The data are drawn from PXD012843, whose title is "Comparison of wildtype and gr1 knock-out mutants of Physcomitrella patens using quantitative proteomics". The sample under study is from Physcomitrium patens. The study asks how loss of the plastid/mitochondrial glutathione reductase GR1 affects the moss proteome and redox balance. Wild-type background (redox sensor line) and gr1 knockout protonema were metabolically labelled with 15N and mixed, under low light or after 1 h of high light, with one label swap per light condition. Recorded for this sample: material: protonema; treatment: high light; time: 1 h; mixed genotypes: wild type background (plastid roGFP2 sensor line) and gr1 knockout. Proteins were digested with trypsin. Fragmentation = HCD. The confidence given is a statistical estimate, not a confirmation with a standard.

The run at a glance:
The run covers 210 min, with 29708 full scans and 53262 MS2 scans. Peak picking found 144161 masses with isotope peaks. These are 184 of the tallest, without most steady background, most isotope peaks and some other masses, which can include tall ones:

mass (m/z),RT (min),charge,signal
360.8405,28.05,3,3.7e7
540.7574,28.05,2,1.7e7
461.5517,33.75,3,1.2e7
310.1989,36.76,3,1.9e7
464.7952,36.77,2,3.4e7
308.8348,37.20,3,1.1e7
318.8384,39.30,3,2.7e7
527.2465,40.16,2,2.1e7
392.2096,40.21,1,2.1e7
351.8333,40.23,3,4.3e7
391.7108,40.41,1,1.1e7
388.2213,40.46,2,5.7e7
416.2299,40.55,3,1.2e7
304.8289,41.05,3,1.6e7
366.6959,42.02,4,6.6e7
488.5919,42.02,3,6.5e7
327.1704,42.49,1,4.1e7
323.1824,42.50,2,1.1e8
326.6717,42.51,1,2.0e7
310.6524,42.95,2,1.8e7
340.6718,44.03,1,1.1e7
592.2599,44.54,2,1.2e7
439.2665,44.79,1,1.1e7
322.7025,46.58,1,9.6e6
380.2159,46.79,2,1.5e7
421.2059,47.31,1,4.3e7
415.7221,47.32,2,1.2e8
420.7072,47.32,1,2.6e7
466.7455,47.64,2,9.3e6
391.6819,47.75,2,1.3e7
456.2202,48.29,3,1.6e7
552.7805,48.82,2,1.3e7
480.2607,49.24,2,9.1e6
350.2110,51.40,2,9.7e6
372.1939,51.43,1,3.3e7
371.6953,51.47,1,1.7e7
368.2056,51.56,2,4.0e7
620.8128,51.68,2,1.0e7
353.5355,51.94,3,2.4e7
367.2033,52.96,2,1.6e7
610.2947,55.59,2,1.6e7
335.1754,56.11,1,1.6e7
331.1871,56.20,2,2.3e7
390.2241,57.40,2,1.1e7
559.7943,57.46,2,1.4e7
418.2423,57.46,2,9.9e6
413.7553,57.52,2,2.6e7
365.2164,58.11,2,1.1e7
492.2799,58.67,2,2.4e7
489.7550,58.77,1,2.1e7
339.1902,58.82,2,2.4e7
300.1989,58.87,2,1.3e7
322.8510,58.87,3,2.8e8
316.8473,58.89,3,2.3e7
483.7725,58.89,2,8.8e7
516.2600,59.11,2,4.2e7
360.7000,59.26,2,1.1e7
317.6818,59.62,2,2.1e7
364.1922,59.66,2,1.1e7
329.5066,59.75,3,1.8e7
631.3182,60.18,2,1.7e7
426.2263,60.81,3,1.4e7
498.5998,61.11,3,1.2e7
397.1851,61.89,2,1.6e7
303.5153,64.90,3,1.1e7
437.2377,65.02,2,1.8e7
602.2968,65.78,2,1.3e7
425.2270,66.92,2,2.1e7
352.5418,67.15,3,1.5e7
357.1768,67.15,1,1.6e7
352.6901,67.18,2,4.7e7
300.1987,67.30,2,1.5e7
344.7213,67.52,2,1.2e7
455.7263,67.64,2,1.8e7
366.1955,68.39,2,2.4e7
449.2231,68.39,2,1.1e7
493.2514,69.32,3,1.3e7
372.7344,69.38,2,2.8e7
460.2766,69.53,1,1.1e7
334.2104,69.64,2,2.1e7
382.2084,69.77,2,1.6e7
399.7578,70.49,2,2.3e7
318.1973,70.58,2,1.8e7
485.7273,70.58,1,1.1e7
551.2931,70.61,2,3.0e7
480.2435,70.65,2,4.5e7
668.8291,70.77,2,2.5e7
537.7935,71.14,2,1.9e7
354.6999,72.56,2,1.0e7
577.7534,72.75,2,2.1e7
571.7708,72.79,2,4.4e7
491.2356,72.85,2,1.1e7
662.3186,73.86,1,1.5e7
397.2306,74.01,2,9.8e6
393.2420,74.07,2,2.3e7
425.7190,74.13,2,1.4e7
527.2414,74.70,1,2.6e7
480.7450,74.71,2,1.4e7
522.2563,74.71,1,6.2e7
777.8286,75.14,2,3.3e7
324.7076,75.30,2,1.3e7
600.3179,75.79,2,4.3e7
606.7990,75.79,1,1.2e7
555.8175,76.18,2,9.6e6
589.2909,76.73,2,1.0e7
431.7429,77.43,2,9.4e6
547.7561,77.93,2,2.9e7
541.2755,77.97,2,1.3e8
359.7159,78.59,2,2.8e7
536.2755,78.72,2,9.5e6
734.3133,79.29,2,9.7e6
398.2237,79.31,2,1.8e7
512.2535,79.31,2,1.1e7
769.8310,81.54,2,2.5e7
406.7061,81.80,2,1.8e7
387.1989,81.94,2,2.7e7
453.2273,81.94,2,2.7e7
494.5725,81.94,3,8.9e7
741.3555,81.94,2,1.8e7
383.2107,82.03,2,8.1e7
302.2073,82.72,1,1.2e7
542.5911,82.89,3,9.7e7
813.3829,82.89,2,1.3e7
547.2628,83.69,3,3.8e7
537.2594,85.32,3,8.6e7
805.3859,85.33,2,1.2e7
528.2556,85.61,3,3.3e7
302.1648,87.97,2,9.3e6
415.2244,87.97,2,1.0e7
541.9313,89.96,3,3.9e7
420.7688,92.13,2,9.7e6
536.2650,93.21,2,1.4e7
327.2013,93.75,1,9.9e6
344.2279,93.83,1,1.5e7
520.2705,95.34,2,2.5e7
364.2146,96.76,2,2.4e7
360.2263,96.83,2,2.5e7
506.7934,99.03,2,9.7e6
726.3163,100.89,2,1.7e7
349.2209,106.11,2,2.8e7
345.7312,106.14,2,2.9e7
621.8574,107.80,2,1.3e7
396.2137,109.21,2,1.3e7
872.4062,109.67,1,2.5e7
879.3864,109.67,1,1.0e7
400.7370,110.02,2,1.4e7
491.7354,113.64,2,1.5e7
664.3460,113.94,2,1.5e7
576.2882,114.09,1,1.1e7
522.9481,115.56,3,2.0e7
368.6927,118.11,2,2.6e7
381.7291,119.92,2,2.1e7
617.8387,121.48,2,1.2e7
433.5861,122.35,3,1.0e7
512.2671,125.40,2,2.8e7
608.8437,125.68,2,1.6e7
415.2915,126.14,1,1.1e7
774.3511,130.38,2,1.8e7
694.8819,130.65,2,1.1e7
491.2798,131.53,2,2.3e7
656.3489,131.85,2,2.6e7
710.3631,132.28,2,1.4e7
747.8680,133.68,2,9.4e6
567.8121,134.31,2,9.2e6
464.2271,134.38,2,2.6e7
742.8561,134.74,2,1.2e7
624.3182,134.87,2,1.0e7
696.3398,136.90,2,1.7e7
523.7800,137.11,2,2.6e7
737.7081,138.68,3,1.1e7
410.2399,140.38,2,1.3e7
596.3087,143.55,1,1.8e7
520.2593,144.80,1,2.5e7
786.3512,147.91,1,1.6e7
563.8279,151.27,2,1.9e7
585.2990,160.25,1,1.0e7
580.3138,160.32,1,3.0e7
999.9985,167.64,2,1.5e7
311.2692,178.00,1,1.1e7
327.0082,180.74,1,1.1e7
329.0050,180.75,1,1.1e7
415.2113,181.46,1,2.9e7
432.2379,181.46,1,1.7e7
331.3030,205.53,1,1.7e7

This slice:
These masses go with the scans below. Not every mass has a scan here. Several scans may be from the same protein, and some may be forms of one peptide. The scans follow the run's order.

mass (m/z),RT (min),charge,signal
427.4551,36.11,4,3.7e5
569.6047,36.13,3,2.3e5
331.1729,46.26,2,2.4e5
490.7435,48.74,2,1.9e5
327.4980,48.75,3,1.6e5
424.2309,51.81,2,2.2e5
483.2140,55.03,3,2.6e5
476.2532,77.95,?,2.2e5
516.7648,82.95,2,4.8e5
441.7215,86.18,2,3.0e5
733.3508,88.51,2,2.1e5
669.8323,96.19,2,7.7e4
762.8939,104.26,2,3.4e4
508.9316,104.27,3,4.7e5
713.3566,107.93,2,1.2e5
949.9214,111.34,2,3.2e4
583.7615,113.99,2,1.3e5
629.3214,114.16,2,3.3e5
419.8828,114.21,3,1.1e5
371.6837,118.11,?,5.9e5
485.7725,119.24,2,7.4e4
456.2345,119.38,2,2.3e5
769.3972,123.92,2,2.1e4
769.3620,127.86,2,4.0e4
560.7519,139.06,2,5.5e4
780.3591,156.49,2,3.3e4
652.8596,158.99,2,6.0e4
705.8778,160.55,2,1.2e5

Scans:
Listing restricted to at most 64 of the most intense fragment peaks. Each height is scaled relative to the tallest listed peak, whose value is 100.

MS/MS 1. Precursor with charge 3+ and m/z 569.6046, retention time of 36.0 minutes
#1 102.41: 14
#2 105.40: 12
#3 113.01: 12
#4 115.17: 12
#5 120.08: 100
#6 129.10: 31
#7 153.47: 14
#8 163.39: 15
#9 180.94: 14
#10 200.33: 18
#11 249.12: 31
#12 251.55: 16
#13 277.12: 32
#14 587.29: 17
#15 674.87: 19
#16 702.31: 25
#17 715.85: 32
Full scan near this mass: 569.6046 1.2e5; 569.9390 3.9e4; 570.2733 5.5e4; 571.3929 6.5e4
Labelled peaks:
587.29,y5
702.31,y6
715.85,y12++
277.12,b2
249.12,a2
120.08,immonium F
Candidates:
#1 FELEKDDKDSSTHR: tentative, 60%
Protein: Glucose-6-phosphate 1-dehydrogenase (LOC112276726, A0A2K1IG21), if the peptide is right

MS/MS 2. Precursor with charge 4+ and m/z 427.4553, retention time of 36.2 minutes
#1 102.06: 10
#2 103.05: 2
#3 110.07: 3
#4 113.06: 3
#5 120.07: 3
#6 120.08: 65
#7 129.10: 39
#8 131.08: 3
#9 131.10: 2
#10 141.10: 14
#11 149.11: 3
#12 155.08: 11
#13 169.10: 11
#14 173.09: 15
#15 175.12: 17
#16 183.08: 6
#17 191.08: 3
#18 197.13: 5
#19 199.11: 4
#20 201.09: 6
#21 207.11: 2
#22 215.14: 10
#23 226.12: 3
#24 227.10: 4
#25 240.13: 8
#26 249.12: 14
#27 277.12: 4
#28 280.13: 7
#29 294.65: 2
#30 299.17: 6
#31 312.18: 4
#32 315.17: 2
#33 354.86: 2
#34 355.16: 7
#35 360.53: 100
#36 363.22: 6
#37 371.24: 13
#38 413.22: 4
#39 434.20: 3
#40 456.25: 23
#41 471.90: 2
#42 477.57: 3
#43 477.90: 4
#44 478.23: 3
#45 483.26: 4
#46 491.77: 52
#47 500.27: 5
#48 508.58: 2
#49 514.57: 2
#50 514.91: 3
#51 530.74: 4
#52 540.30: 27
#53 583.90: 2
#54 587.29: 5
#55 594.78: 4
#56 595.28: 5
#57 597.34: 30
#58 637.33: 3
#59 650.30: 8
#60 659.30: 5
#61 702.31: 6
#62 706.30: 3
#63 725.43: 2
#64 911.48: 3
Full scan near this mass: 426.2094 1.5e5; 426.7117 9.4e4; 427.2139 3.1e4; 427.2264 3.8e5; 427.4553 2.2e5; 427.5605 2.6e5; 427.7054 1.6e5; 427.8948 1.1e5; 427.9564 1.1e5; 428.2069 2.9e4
Labelled peaks:
175.12,y1
312.18,y2
413.22,y3
207.11,y3++
500.27,y4
587.29,y5
702.31,y6
530.74,y9++
594.78,y10++
659.30,y11++
477.57,y12+++
277.12,b2
650.30,y11-H2O++
315.17,b5-H2O++
249.12,a2
102.06,immonium E
110.07,immonium H
120.08,immonium F
477.90,y12+++ iso1
595.28,y10++ iso1
Candidates:
#1 FELEKDDKDSSTHR: confident, 99%
Protein: Glucose-6-phosphate 1-dehydrogenase (LOC112276726, A0A2K1IG21)

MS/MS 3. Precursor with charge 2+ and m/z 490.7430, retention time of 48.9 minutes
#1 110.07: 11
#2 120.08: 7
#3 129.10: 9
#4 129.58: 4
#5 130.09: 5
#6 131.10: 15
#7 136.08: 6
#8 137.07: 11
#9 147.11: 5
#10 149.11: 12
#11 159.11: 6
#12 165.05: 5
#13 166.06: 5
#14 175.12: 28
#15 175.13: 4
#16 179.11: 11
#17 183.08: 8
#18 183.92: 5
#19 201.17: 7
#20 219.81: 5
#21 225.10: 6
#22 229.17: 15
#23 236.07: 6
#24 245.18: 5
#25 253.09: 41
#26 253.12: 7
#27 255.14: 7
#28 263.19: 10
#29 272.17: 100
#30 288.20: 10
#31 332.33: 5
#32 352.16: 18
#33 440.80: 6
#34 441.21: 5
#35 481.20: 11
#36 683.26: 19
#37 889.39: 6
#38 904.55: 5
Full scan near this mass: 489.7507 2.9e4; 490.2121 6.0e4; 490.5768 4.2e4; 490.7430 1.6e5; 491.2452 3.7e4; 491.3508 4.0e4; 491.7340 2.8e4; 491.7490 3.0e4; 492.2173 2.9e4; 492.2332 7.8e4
Labelled peaks:
175.12,y1
272.17,y2
253.09,b2
352.16,b3
481.20,b4
255.14,y2-NH3
225.10,a2
110.07,immonium H
Candidates:
#1 DHVEIDPR: confident, 99%
Protein: GDP-mannose 4,6-dehydratase (LOC112283572, A0A2K1KFF6)

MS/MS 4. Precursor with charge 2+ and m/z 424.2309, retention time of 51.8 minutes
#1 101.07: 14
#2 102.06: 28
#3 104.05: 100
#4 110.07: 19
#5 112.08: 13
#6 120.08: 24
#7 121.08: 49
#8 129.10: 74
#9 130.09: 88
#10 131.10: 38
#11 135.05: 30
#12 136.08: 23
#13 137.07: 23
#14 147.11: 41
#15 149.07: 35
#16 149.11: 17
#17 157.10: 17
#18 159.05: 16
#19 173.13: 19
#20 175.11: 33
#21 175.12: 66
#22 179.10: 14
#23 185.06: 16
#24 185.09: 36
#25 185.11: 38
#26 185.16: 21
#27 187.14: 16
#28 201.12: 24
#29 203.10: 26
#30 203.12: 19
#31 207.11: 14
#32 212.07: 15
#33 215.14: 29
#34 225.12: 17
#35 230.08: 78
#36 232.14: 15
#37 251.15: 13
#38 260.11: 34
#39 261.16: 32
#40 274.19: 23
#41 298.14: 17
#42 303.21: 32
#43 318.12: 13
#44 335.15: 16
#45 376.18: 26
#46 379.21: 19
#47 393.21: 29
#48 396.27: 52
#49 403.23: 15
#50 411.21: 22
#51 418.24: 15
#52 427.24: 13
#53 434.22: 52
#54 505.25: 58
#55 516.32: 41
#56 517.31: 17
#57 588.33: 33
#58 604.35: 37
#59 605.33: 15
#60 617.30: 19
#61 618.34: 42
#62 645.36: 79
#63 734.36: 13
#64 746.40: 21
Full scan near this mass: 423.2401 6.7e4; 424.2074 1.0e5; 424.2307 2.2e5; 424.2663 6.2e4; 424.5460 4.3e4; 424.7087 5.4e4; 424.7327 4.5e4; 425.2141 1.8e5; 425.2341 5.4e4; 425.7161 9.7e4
Labelled peaks:
175.12,y1
274.19,y2
403.23,y3
516.32,y4
645.36,y5
746.40,y6
203.10,b2
185.09,b2-H2O
175.11,a2
102.06,immonium E
Candidates:
#1 TTELEVR: confident, 99%
Protein: a variant or close relative of Carbamoyl phosphate synthase arginine-specific large chain, chloroplastic (LOC112275723, A0A2K1L282)

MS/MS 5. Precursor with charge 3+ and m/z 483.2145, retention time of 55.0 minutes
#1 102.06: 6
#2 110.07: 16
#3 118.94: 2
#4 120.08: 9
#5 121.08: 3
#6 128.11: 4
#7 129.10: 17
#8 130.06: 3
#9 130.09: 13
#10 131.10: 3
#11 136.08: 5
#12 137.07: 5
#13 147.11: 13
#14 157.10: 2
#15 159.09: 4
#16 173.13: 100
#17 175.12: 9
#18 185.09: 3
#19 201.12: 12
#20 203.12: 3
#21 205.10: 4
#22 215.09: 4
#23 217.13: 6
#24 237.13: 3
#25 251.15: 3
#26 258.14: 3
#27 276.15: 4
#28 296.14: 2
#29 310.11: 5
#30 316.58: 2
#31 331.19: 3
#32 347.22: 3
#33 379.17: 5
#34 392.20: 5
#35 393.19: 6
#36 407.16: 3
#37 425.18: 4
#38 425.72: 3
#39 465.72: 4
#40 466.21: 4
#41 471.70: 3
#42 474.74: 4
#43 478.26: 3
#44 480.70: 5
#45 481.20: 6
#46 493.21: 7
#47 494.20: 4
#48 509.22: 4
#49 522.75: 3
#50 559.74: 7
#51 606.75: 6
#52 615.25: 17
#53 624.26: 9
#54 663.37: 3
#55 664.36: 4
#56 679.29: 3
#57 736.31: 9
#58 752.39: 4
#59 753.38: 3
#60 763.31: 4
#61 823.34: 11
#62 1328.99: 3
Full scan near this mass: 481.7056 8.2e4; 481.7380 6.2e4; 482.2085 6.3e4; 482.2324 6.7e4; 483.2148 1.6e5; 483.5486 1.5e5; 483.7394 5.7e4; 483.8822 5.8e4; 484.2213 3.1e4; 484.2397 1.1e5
Labelled peaks:
147.11,y1
276.15,y2
493.21,y4
679.29,y5
736.31,y6
823.34,y7
480.70,y8++
509.22,y9++
559.74,y10++
624.26,y11++
201.12,b2
129.10,y1-H2O
130.09,y1-NH3
258.14,y2-H2O
471.70,y8-H2O++
615.25,y11-H2O++
173.13,a2
425.18,internal ETGH
102.06,immonium E
110.07,immonium H
159.09,immonium W
481.20,y8++ iso1
Candidates:
#1 SLETGHSGWGC(cam)EK: confident, 99%
Protein: Carbamoyl phosphate synthase arginine-specific large chain, chloroplastic (LOC112275723, A0A2K1L282)

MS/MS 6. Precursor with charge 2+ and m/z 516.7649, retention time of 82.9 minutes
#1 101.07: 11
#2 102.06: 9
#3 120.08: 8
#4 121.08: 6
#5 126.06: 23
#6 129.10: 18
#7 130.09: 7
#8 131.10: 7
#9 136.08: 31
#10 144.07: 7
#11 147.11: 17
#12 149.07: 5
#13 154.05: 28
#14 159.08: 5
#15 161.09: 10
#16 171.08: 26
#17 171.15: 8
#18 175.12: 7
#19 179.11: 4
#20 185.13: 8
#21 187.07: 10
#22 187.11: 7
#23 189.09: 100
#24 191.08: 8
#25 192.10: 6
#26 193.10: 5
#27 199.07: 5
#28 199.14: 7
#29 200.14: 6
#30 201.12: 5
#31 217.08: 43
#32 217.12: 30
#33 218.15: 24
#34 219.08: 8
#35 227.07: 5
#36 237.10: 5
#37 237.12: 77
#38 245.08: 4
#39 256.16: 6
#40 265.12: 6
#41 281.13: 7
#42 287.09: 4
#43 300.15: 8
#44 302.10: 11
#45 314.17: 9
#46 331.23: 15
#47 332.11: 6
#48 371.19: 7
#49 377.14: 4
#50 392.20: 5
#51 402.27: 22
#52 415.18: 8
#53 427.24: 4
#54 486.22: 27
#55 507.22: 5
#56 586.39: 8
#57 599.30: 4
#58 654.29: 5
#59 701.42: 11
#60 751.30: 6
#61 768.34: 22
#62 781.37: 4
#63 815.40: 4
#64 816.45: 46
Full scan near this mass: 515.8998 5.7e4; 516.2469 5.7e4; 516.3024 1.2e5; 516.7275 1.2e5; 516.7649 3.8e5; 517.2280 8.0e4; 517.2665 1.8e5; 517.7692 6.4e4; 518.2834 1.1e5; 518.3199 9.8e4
Labelled peaks:
147.11,y1
218.15,y2
331.23,y3
402.27,y4
586.39,y6
701.42,y7
816.45,y8
217.08,b2
332.11,b3
129.10,y1-H2O
130.09,y1-NH3
200.14,y2-H2O
201.12,y2-NH3
199.07,b2-H2O
189.09,a2
256.16,internal ALA
300.15,internal DAL
302.10,internal DDA
371.19,internal DALA
415.18,internal DDAL
102.06,immonium E
Candidates:
#1 SEDDALAIAK: confident, 99%
Protein: Carbamoyl phosphate synthase arginine-specific large chain, chloroplastic (LOC112275723, A0A2K1L282)

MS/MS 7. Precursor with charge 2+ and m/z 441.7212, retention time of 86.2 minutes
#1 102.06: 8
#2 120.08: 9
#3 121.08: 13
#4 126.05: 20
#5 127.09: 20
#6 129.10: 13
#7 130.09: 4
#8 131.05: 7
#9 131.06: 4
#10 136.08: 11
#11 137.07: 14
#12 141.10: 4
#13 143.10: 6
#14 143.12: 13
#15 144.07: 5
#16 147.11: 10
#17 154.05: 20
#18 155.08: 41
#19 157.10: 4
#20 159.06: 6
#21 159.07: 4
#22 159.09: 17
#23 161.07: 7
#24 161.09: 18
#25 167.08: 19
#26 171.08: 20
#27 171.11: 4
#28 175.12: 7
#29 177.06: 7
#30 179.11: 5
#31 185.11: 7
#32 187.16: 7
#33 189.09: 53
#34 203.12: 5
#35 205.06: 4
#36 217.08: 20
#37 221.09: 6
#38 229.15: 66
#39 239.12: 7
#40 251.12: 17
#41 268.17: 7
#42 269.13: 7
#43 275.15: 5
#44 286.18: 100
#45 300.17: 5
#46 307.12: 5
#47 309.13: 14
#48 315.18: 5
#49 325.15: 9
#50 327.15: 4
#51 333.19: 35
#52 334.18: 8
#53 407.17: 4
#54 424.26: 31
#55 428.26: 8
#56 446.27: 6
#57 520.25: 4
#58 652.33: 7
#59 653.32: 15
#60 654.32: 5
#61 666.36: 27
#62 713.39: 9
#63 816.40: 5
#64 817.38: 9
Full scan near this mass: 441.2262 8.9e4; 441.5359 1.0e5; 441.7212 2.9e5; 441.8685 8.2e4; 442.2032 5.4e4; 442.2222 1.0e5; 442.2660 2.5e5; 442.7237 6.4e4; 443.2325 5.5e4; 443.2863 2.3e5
Labelled peaks:
147.11,y1
333.19,y2
446.27,y3
666.36,y5
217.08,b2
129.10,y1-H2O
130.09,y1-NH3
315.18,y2-H2O
189.09,a2
334.18,internal GYI
102.06,immonium E
136.08,immonium Y
159.09,immonium W
Candidates:
#1 SEGYIWK: fairly confident, 95%
Protein: Glucose-6-phosphate 1-dehydrogenase (LOC112276726, A0A2K1IG21)

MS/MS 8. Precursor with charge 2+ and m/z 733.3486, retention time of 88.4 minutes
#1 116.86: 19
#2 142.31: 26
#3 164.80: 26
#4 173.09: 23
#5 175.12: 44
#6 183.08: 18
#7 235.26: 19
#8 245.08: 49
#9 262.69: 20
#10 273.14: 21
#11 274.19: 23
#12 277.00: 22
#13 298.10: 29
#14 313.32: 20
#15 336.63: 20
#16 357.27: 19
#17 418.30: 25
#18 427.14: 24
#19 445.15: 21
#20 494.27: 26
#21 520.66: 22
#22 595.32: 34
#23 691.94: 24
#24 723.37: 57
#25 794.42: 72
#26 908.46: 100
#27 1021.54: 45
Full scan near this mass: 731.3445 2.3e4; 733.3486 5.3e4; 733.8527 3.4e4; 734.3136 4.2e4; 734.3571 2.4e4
Labelled peaks:
175.12,y1
274.19,y2
494.27,y4
595.32,y5
723.37,y6
794.42,y7
908.46,y8
1021.54,y9
445.15,b4
183.08,b2-H2O
298.10,b3-H2O
427.14,b4-H2O
173.09,a2
245.08,internal DE
Candidates:
#1 EADELNAQTGYVR: confident, 99%
Protein: Glucose-6-phosphate 1-dehydrogenase (LOC112276726, A0A2K1IG21)

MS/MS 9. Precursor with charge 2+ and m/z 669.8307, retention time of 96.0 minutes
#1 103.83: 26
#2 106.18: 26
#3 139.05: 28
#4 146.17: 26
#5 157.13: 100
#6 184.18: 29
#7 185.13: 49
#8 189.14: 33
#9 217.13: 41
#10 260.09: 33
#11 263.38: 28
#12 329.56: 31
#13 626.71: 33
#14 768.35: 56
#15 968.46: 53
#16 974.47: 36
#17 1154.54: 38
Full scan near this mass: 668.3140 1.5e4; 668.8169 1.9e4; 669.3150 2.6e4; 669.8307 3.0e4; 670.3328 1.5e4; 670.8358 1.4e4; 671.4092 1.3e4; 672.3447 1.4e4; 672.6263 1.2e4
Labelled peaks:
768.35,y7
968.46,y9
1154.54,y11
185.13,b2
157.13,a2
Candidates:
#1 ALGESLYDANTGK: fairly confident, 90%
Protein: monogalactosyldiacylglycerol synthase (LOC112296119, A0A2K1IYN7)

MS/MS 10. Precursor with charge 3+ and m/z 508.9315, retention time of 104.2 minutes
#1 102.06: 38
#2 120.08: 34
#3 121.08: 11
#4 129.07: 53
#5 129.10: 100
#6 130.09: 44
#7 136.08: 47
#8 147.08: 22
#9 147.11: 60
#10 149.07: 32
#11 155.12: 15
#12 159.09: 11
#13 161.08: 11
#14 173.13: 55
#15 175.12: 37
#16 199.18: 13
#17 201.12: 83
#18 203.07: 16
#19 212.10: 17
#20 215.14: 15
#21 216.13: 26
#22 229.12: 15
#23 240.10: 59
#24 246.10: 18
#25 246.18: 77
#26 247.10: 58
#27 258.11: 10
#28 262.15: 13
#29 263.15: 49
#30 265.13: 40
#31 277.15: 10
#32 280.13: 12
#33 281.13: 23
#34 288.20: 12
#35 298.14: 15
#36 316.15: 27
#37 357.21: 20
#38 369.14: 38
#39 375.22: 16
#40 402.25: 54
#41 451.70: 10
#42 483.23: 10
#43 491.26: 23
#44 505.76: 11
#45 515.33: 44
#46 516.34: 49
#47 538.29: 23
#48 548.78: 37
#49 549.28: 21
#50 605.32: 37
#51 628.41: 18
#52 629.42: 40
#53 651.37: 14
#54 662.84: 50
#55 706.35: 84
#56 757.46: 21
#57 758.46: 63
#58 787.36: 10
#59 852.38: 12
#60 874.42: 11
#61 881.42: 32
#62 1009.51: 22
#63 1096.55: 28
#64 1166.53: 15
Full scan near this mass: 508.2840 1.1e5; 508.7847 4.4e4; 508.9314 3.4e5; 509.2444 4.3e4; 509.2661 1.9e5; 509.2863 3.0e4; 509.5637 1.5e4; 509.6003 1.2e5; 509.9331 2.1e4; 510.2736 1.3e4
Labelled peaks:
147.11,y1
246.18,y2
375.22,y3
538.29,y4
651.37,y5
881.42,y7
1096.55,y9
548.78,y9++
605.32,y10++
662.84,y11++
706.35,y12++
201.12,b2
316.15,b3
874.42,b8
129.10,y1-H2O
130.09,y1-NH3
357.21,y3-H2O
298.14,b3-H2O
173.13,a2
102.06,immonium E
136.08,immonium Y
Candidates:
#1 LSDLSKDDLYEVK: confident, 99%
Protein: Carbamoyl phosphate synthase arginine-specific large chain, chloroplastic (LOC112275723, A0A2K1L282)
Apparently also in the isolation window: EQELINLR, charge 2, m/z 507.78; its peaks: y1 175.12, b2 258.11, y2 288.20, y3 402.25, y4 515.33, y5 628.41, y6 757.46

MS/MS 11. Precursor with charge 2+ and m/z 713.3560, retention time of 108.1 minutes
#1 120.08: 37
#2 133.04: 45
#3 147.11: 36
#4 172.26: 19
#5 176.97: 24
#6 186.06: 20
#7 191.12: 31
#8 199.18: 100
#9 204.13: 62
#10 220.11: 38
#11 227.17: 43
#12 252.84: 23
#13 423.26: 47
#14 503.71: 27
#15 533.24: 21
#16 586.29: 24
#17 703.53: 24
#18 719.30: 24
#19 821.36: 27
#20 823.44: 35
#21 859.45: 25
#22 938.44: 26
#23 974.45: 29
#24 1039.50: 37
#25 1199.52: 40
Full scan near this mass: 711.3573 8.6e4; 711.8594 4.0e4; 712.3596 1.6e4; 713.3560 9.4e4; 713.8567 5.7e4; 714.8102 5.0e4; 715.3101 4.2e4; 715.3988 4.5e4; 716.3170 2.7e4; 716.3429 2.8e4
Labelled peaks:
147.11,y1
204.13,y2
823.44,y8
938.44,y9
1039.50,y10
1199.52,y11
227.17,b2
199.18,a2
133.04,immonium C(cam)
Candidates:
#1 ILC(cam)TDGTANYLGK: confident, 99%
Protein: Carbamoyl phosphate synthase arginine-specific large chain, chloroplastic (LOC112275723, A0A2K1L282)

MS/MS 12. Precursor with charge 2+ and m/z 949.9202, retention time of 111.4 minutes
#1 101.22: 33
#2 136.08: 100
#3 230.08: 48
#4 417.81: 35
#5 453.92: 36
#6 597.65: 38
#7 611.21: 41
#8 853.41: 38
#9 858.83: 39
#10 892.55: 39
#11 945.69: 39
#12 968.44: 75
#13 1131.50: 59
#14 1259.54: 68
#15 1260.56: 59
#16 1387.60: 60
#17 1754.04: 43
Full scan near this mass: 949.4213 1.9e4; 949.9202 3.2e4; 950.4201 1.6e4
Labelled peaks:
853.41,y7
968.44,y8
1131.50,y9
1259.54,y11
1387.60,y12
136.08,immonium Y
Candidates:
#1 VTYM(ox)QGAYDTDEGYIR as its M+1 isotope: fairly confident, 90%
Protein: Glucose-6-phosphate 1-dehydrogenase (LOC112276726, A0A2K1IG21)

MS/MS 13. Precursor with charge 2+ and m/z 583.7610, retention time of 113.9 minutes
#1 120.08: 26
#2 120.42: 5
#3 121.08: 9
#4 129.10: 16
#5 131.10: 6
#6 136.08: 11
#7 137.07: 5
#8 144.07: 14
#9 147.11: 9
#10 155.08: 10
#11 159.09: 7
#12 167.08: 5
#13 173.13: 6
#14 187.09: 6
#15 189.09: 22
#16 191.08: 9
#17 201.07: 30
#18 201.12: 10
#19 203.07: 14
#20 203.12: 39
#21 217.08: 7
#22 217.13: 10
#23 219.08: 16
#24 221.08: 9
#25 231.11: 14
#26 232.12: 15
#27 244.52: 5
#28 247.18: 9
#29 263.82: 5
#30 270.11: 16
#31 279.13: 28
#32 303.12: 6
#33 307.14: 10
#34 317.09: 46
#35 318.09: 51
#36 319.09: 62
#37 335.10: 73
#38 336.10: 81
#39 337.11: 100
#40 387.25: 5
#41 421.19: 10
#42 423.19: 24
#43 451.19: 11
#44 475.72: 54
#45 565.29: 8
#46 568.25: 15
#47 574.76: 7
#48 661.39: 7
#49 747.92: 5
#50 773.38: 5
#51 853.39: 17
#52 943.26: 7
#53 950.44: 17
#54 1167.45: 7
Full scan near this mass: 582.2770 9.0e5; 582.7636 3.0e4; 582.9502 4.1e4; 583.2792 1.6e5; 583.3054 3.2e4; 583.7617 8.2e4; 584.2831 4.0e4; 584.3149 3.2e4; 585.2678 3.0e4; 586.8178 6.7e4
Labelled peaks:
147.11,y1
307.14,y2
421.19,y3
568.25,y4
853.39,y7
950.44,y8
475.72,y8++
217.08,b2
129.10,y1-H2O
189.09,a2
574.76,precursor-H2O++
120.08,immonium F
Candidates:
#1 DTPGDIFNC(cam)K: confident, 99%
Protein: Glucose-6-phosphate 1-dehydrogenase (LOC112276726, A0A2K1IG21)

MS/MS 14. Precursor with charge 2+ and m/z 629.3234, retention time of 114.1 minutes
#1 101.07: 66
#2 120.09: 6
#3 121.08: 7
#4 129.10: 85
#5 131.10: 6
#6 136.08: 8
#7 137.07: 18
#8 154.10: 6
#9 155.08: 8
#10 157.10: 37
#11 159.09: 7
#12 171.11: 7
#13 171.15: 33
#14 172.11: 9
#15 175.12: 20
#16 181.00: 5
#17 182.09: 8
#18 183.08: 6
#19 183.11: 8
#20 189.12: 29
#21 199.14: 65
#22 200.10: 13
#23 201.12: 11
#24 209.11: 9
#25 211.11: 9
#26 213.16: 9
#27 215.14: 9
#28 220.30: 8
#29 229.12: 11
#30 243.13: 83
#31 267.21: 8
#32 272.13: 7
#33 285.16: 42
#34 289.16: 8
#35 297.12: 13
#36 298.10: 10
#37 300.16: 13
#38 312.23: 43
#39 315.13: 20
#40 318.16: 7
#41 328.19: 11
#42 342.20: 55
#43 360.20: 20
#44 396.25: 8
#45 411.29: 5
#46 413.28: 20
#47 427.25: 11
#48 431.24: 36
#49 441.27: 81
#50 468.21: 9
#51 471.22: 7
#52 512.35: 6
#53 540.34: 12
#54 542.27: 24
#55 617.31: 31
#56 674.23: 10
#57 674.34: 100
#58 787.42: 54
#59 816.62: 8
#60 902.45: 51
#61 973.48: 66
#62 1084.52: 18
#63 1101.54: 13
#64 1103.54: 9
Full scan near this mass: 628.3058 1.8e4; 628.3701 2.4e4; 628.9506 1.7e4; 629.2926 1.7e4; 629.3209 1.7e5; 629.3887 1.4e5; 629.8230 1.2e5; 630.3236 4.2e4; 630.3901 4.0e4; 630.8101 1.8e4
Labelled peaks:
175.12,y1
289.16,y2
360.20,y3
431.24,y4
617.31,y5
674.34,y6
787.42,y7
902.45,y8
973.48,y9
1101.54,y10
157.10,b2
285.16,b3
471.22,b5
272.13,y2-NH3
1084.52,y10-NH3
542.27,y10-H2O++
129.10,a2
171.11,internal LG
172.11,internal QA-CO
200.10,internal QA
201.12,internal DL-CO
229.12,internal DL
300.16,internal ADL
315.13,internal QAD
101.07,immonium Q
159.09,immonium W
Candidates:
#1 GVQADLGWAANR: confident, 99%
Protein: Uncharacterized protein (LOC112281315, A9T9E6)

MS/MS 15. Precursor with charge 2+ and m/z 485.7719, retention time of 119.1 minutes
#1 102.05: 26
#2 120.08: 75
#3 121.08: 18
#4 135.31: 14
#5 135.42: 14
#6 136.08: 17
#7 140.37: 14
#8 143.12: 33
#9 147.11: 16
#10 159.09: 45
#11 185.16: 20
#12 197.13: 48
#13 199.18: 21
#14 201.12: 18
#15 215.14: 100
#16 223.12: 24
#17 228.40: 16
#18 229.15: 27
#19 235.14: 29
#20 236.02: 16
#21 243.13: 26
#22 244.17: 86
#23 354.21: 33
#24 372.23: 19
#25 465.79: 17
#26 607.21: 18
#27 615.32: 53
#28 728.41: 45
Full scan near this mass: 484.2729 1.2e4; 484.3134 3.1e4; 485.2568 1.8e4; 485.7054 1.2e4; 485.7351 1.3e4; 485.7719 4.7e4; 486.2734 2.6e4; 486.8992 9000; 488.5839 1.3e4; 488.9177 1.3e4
Labelled peaks:
147.11,y1
244.17,y2
372.23,y3
615.32,y5
728.41,y6
243.13,b2
354.21,y3-H2O
102.05,a1
215.14,a2
159.09,immonium W
Candidates:
#1 ELLGWQPK: confident, 99%
Protein: GDP-mannose 4,6-dehydratase (LOC112283572, A0A2K1KFF6)

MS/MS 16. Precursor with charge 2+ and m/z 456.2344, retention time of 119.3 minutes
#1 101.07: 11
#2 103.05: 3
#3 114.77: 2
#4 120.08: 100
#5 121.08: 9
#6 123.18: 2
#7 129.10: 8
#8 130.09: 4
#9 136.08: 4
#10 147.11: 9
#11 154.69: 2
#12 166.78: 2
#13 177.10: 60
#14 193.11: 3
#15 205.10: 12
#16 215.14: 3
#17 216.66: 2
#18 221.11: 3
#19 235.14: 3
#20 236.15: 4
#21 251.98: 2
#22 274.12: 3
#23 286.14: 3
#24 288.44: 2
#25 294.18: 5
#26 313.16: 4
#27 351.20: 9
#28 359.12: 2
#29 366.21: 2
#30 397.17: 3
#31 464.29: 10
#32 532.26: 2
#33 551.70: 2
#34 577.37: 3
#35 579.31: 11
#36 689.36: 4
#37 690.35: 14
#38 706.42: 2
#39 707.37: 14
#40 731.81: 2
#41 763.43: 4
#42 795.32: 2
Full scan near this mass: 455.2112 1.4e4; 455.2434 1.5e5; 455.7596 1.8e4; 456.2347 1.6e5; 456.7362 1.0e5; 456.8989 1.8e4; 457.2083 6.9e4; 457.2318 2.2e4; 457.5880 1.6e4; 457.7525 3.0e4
Labelled peaks:
147.11,y1
294.18,y2
351.20,y3
464.29,y4
579.31,y5
707.37,y6
205.10,b2
129.10,y1-H2O
130.09,y1-NH3
689.36,y6-H2O
690.35,y6-NH3
177.10,a2
286.14,internal DLG
101.07,immonium Q
120.08,immonium F
Candidates:
#1 GFQDLGFK: confident, 99%
Protein: Carbamoyl phosphate synthase arginine-specific large chain, chloroplastic (LOC112275723, A0A2K1L282)

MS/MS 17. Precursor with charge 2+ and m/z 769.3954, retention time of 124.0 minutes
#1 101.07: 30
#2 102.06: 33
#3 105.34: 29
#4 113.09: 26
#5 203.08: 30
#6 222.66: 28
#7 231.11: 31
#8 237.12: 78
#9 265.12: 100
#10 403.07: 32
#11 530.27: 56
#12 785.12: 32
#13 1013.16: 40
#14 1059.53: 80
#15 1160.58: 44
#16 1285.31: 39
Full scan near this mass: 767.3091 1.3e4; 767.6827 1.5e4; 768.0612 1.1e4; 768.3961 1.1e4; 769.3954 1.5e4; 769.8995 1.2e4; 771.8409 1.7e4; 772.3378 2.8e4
Labelled peaks:
1059.53,y9
530.27,y9++
1160.58,y10
265.12,b2
237.12,a2
102.06,immonium E
Candidates:
#1 TYITPM(ox)TPELVEK: fairly confident, 90%
Protein: Carbamoyl phosphate synthase arginine-specific large chain, chloroplastic (LOC112275723, A0A2K1L282)

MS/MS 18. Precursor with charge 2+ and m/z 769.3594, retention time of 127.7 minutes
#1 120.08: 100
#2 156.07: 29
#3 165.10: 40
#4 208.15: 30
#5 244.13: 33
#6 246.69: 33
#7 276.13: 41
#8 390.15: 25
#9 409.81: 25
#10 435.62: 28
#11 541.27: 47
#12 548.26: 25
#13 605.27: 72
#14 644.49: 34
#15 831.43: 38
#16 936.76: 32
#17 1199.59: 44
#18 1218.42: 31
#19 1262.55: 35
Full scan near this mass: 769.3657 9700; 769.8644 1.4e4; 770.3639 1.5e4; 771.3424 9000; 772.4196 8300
Labelled peaks:
548.26,y4
605.27,y5
831.43,y7
276.13,b2
541.27,y5-CH4SO
120.08,immonium F
Candidates:
#1 FQGC(cam)DVLLGPEM(ox)R: fairly confident, 90%
Protein: Carbamoyl phosphate synthase arginine-specific large chain, chloroplastic (LOC112275723, A0A2K1L282)

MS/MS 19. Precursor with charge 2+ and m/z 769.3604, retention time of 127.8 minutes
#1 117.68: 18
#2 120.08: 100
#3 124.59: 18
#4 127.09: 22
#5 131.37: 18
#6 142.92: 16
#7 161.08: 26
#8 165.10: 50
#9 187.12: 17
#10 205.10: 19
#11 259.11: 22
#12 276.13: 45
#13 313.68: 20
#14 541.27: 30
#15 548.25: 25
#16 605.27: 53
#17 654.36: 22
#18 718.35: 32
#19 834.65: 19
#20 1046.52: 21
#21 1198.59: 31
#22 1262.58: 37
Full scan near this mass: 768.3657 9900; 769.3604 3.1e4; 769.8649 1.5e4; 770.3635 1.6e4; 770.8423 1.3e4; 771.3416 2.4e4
The same precursor as scan 18 and at about the same time. Recurring here: that scan's b2, y4 and y5.
Labelled peaks:
548.25,y4
605.27,y5
718.35,y6
1262.58,y11
276.13,b2
541.27,y5-CH4SO
1198.59,y11-CH4SO
259.11,b2-NH3
120.08,immonium F
Candidates:
#1 FQGC(cam)DVLLGPEM(ox)R: fairly confident, 90%
Protein: Carbamoyl phosphate synthase arginine-specific large chain, chloroplastic (LOC112275723, A0A2K1L282)

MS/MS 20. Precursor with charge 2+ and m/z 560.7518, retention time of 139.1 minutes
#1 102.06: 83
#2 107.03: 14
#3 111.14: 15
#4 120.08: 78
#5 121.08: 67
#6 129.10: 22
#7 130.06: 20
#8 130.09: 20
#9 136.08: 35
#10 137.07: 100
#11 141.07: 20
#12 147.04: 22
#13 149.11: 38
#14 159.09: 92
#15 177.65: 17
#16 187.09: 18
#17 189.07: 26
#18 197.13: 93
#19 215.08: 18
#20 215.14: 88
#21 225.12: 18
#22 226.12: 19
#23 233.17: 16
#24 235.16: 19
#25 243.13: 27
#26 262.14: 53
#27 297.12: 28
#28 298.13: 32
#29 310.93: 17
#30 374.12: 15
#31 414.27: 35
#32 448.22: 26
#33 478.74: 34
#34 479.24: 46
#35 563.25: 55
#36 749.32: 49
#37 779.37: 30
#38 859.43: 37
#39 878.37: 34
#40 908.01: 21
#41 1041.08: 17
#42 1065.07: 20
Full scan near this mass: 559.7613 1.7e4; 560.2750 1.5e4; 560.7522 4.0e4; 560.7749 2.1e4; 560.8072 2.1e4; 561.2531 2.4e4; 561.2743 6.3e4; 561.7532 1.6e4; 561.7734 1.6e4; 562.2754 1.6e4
Labelled peaks:
262.14,y2
448.22,y3
563.25,y4
749.32,y5
878.37,y6
243.13,b2
129.10,y1-H2O
130.09,y1-NH3
225.12,b2-H2O
102.06,a1
215.14,a2
159.09,immonium W
Candidates:
#1 ELEWDWDK: confident, 99%
Protein: Carbamoyl phosphate synthase arginine-specific large chain, chloroplastic (LOC112275723, A0A2K1L282)

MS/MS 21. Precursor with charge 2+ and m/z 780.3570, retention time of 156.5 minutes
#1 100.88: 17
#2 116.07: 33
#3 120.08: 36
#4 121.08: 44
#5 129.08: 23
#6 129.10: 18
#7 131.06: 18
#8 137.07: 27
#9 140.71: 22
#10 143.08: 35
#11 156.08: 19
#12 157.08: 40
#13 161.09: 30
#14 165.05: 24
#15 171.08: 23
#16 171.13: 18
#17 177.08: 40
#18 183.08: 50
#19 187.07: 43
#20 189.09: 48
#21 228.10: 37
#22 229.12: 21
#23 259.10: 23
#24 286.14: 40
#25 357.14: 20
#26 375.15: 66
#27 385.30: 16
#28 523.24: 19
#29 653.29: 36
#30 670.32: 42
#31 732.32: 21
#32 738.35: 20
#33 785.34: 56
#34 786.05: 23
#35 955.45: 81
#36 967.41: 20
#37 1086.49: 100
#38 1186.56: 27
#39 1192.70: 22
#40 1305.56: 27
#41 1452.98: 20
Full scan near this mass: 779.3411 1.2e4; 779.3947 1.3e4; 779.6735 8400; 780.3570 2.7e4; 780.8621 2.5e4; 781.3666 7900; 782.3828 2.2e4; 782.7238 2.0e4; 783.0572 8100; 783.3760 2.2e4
Labelled peaks:
670.32,y5
785.34,y6
955.45,y8
1086.49,y9
189.09,b2
375.15,b4
129.10,y1-H2O
653.29,y5-NH3
171.08,b2-H2O
228.10,b3-H2O
357.14,b4-H2O
161.09,a2
187.07,internal GE
229.12,internal EV
286.14,internal GEV
120.08,immonium F
Candidates:
#1 STGEVMGIDFNFDK: fairly confident, 90%
Protein: Carbamoyl phosphate synthase arginine-specific large chain, chloroplastic (LOC112275723, A0A2K1L282)

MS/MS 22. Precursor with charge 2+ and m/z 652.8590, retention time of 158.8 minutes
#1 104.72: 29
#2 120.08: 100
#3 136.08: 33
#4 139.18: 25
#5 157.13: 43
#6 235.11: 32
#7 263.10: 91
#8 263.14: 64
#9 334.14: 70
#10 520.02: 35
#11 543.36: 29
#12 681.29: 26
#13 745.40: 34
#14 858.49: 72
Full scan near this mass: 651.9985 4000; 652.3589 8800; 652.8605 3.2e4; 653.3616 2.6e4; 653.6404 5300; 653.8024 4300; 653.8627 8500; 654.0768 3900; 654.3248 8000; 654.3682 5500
Labelled peaks:
745.40,y6
858.49,y7
263.10,b2
334.14,b3
235.11,a2
120.08,immonium F
Candidates:
#1 FDAILNELEIK: fairly confident, 90%
Protein: Carbamoyl phosphate synthase arginine-specific large chain, chloroplastic (LOC112275723, A0A2K1L282)

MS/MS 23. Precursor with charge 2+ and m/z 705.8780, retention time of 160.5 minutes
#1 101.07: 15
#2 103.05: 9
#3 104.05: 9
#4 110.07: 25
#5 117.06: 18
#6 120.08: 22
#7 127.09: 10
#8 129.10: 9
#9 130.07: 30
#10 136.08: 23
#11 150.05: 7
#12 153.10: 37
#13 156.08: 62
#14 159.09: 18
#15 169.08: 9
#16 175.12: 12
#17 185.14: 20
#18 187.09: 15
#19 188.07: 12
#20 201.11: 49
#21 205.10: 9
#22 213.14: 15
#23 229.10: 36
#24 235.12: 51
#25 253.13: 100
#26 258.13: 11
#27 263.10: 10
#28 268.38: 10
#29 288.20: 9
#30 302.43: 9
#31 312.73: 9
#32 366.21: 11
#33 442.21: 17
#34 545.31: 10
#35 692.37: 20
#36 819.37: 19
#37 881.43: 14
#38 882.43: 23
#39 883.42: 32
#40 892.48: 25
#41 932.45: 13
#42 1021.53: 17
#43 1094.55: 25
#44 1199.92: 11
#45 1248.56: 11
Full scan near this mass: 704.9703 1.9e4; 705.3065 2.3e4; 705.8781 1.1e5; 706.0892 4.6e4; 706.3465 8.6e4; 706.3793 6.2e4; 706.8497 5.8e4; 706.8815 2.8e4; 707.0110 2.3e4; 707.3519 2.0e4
Labelled peaks: no assignments
Candidates: unidentified

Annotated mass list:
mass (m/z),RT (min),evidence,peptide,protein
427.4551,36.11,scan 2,FELEKDDKDSSTHR,Glucose-6-phosphate 1-dehydrogenase (A0A2K1IG21)
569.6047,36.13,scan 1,FELEKDDKDSSTHR (uncertain),"Glucose-6-phosphate 1-dehydrogenase (A0A2K1IG21), if the peptide is right"
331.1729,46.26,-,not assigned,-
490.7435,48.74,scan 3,DHVEIDPR,"GDP-mannose 4,6-dehydratase (A0A2K1KFF6)"
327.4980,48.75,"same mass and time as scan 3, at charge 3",DHVEIDPR,"GDP-mannose 4,6-dehydratase (A0A2K1KFF6)"
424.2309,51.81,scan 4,TTELEVR,"a variant or close relative of Carbamoyl phosphate synthase arginine-specific large chain, chloroplastic (A0A2K1L282)"
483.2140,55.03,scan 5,SLETGHSGWGC(cam)EK,"Carbamoyl phosphate synthase arginine-specific large chain, chloroplastic (A0A2K1L282)"
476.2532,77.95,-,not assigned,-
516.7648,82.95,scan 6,SEDDALAIAK,"Carbamoyl phosphate synthase arginine-specific large chain, chloroplastic (A0A2K1L282)"
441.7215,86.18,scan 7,SEGYIWK,Glucose-6-phosphate 1-dehydrogenase (A0A2K1IG21)
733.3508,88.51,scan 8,EADELNAQTGYVR,Glucose-6-phosphate 1-dehydrogenase (A0A2K1IG21)
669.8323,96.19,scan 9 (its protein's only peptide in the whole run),ALGESLYDANTGK,monogalactosyldiacylglycerol synthase (A0A2K1IYN7) (rests on one peptide)
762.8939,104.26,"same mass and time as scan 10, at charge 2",LSDLSKDDLYEVK,"Carbamoyl phosphate synthase arginine-specific large chain, chloroplastic (A0A2K1L282)"
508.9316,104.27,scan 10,LSDLSKDDLYEVK,"Carbamoyl phosphate synthase arginine-specific large chain, chloroplastic (A0A2K1L282)"
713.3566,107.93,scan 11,ILC(cam)TDGTANYLGK,"Carbamoyl phosphate synthase arginine-specific large chain, chloroplastic (A0A2K1L282)"
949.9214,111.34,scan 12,VTYM(ox)QGAYDTDEGYIR as its M+1 isotope,Glucose-6-phosphate 1-dehydrogenase (A0A2K1IG21)
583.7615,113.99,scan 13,DTPGDIFNC(cam)K,Glucose-6-phosphate 1-dehydrogenase (A0A2K1IG21)
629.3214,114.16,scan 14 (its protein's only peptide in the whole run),GVQADLGWAANR,Uncharacterized protein (A9T9E6) (rests on one peptide)
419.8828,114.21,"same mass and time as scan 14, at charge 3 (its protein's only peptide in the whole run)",GVQADLGWAANR,Uncharacterized protein (A9T9E6) (rests on one peptide)
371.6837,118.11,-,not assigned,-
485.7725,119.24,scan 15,ELLGWQPK,"GDP-mannose 4,6-dehydratase (A0A2K1KFF6)"
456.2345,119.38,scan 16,GFQDLGFK,"Carbamoyl phosphate synthase arginine-specific large chain, chloroplastic (A0A2K1L282)"
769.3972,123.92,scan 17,TYITPM(ox)TPELVEK,"Carbamoyl phosphate synthase arginine-specific large chain, chloroplastic (A0A2K1L282)"
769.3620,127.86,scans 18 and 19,FQGC(cam)DVLLGPEM(ox)R,"Carbamoyl phosphate synthase arginine-specific large chain, chloroplastic (A0A2K1L282)"
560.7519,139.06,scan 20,ELEWDWDK,"Carbamoyl phosphate synthase arginine-specific large chain, chloroplastic (A0A2K1L282)"
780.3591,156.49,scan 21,STGEVMGIDFNFDK,"Carbamoyl phosphate synthase arginine-specific large chain, chloroplastic (A0A2K1L282)"
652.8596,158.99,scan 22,FDAILNELEIK,"Carbamoyl phosphate synthase arginine-specific large chain, chloroplastic (A0A2K1L282)"
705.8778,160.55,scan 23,not assigned,-

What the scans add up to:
- Scans 2, 7, 8, 12 and 13: 5 peptides of Glucose-6-phosphate 1-dehydrogenase (LOC112276726, A0A2K1IG21). These scans cover residues 110-125, 133-146, 374-383 and 491-510 of its 514 residues. Scan 1 may belong here too.
- Scans 3 and 15: 2 peptides of GDP-mannose 4,6-dehydratase (LOC112283572, A0A2K1KFF6). These scans cover residues 296-303 and 322-329 of its 365 residues.
- Scans 4, 5, 6, 10, 11, 16, 17, 18, 19, 20, 21 and 22: 11 peptides of Carbamoyl phosphate synthase arginine-specific large chain, chloroplastic (LOC112275723, A0A2K1L282) or of its close relatives.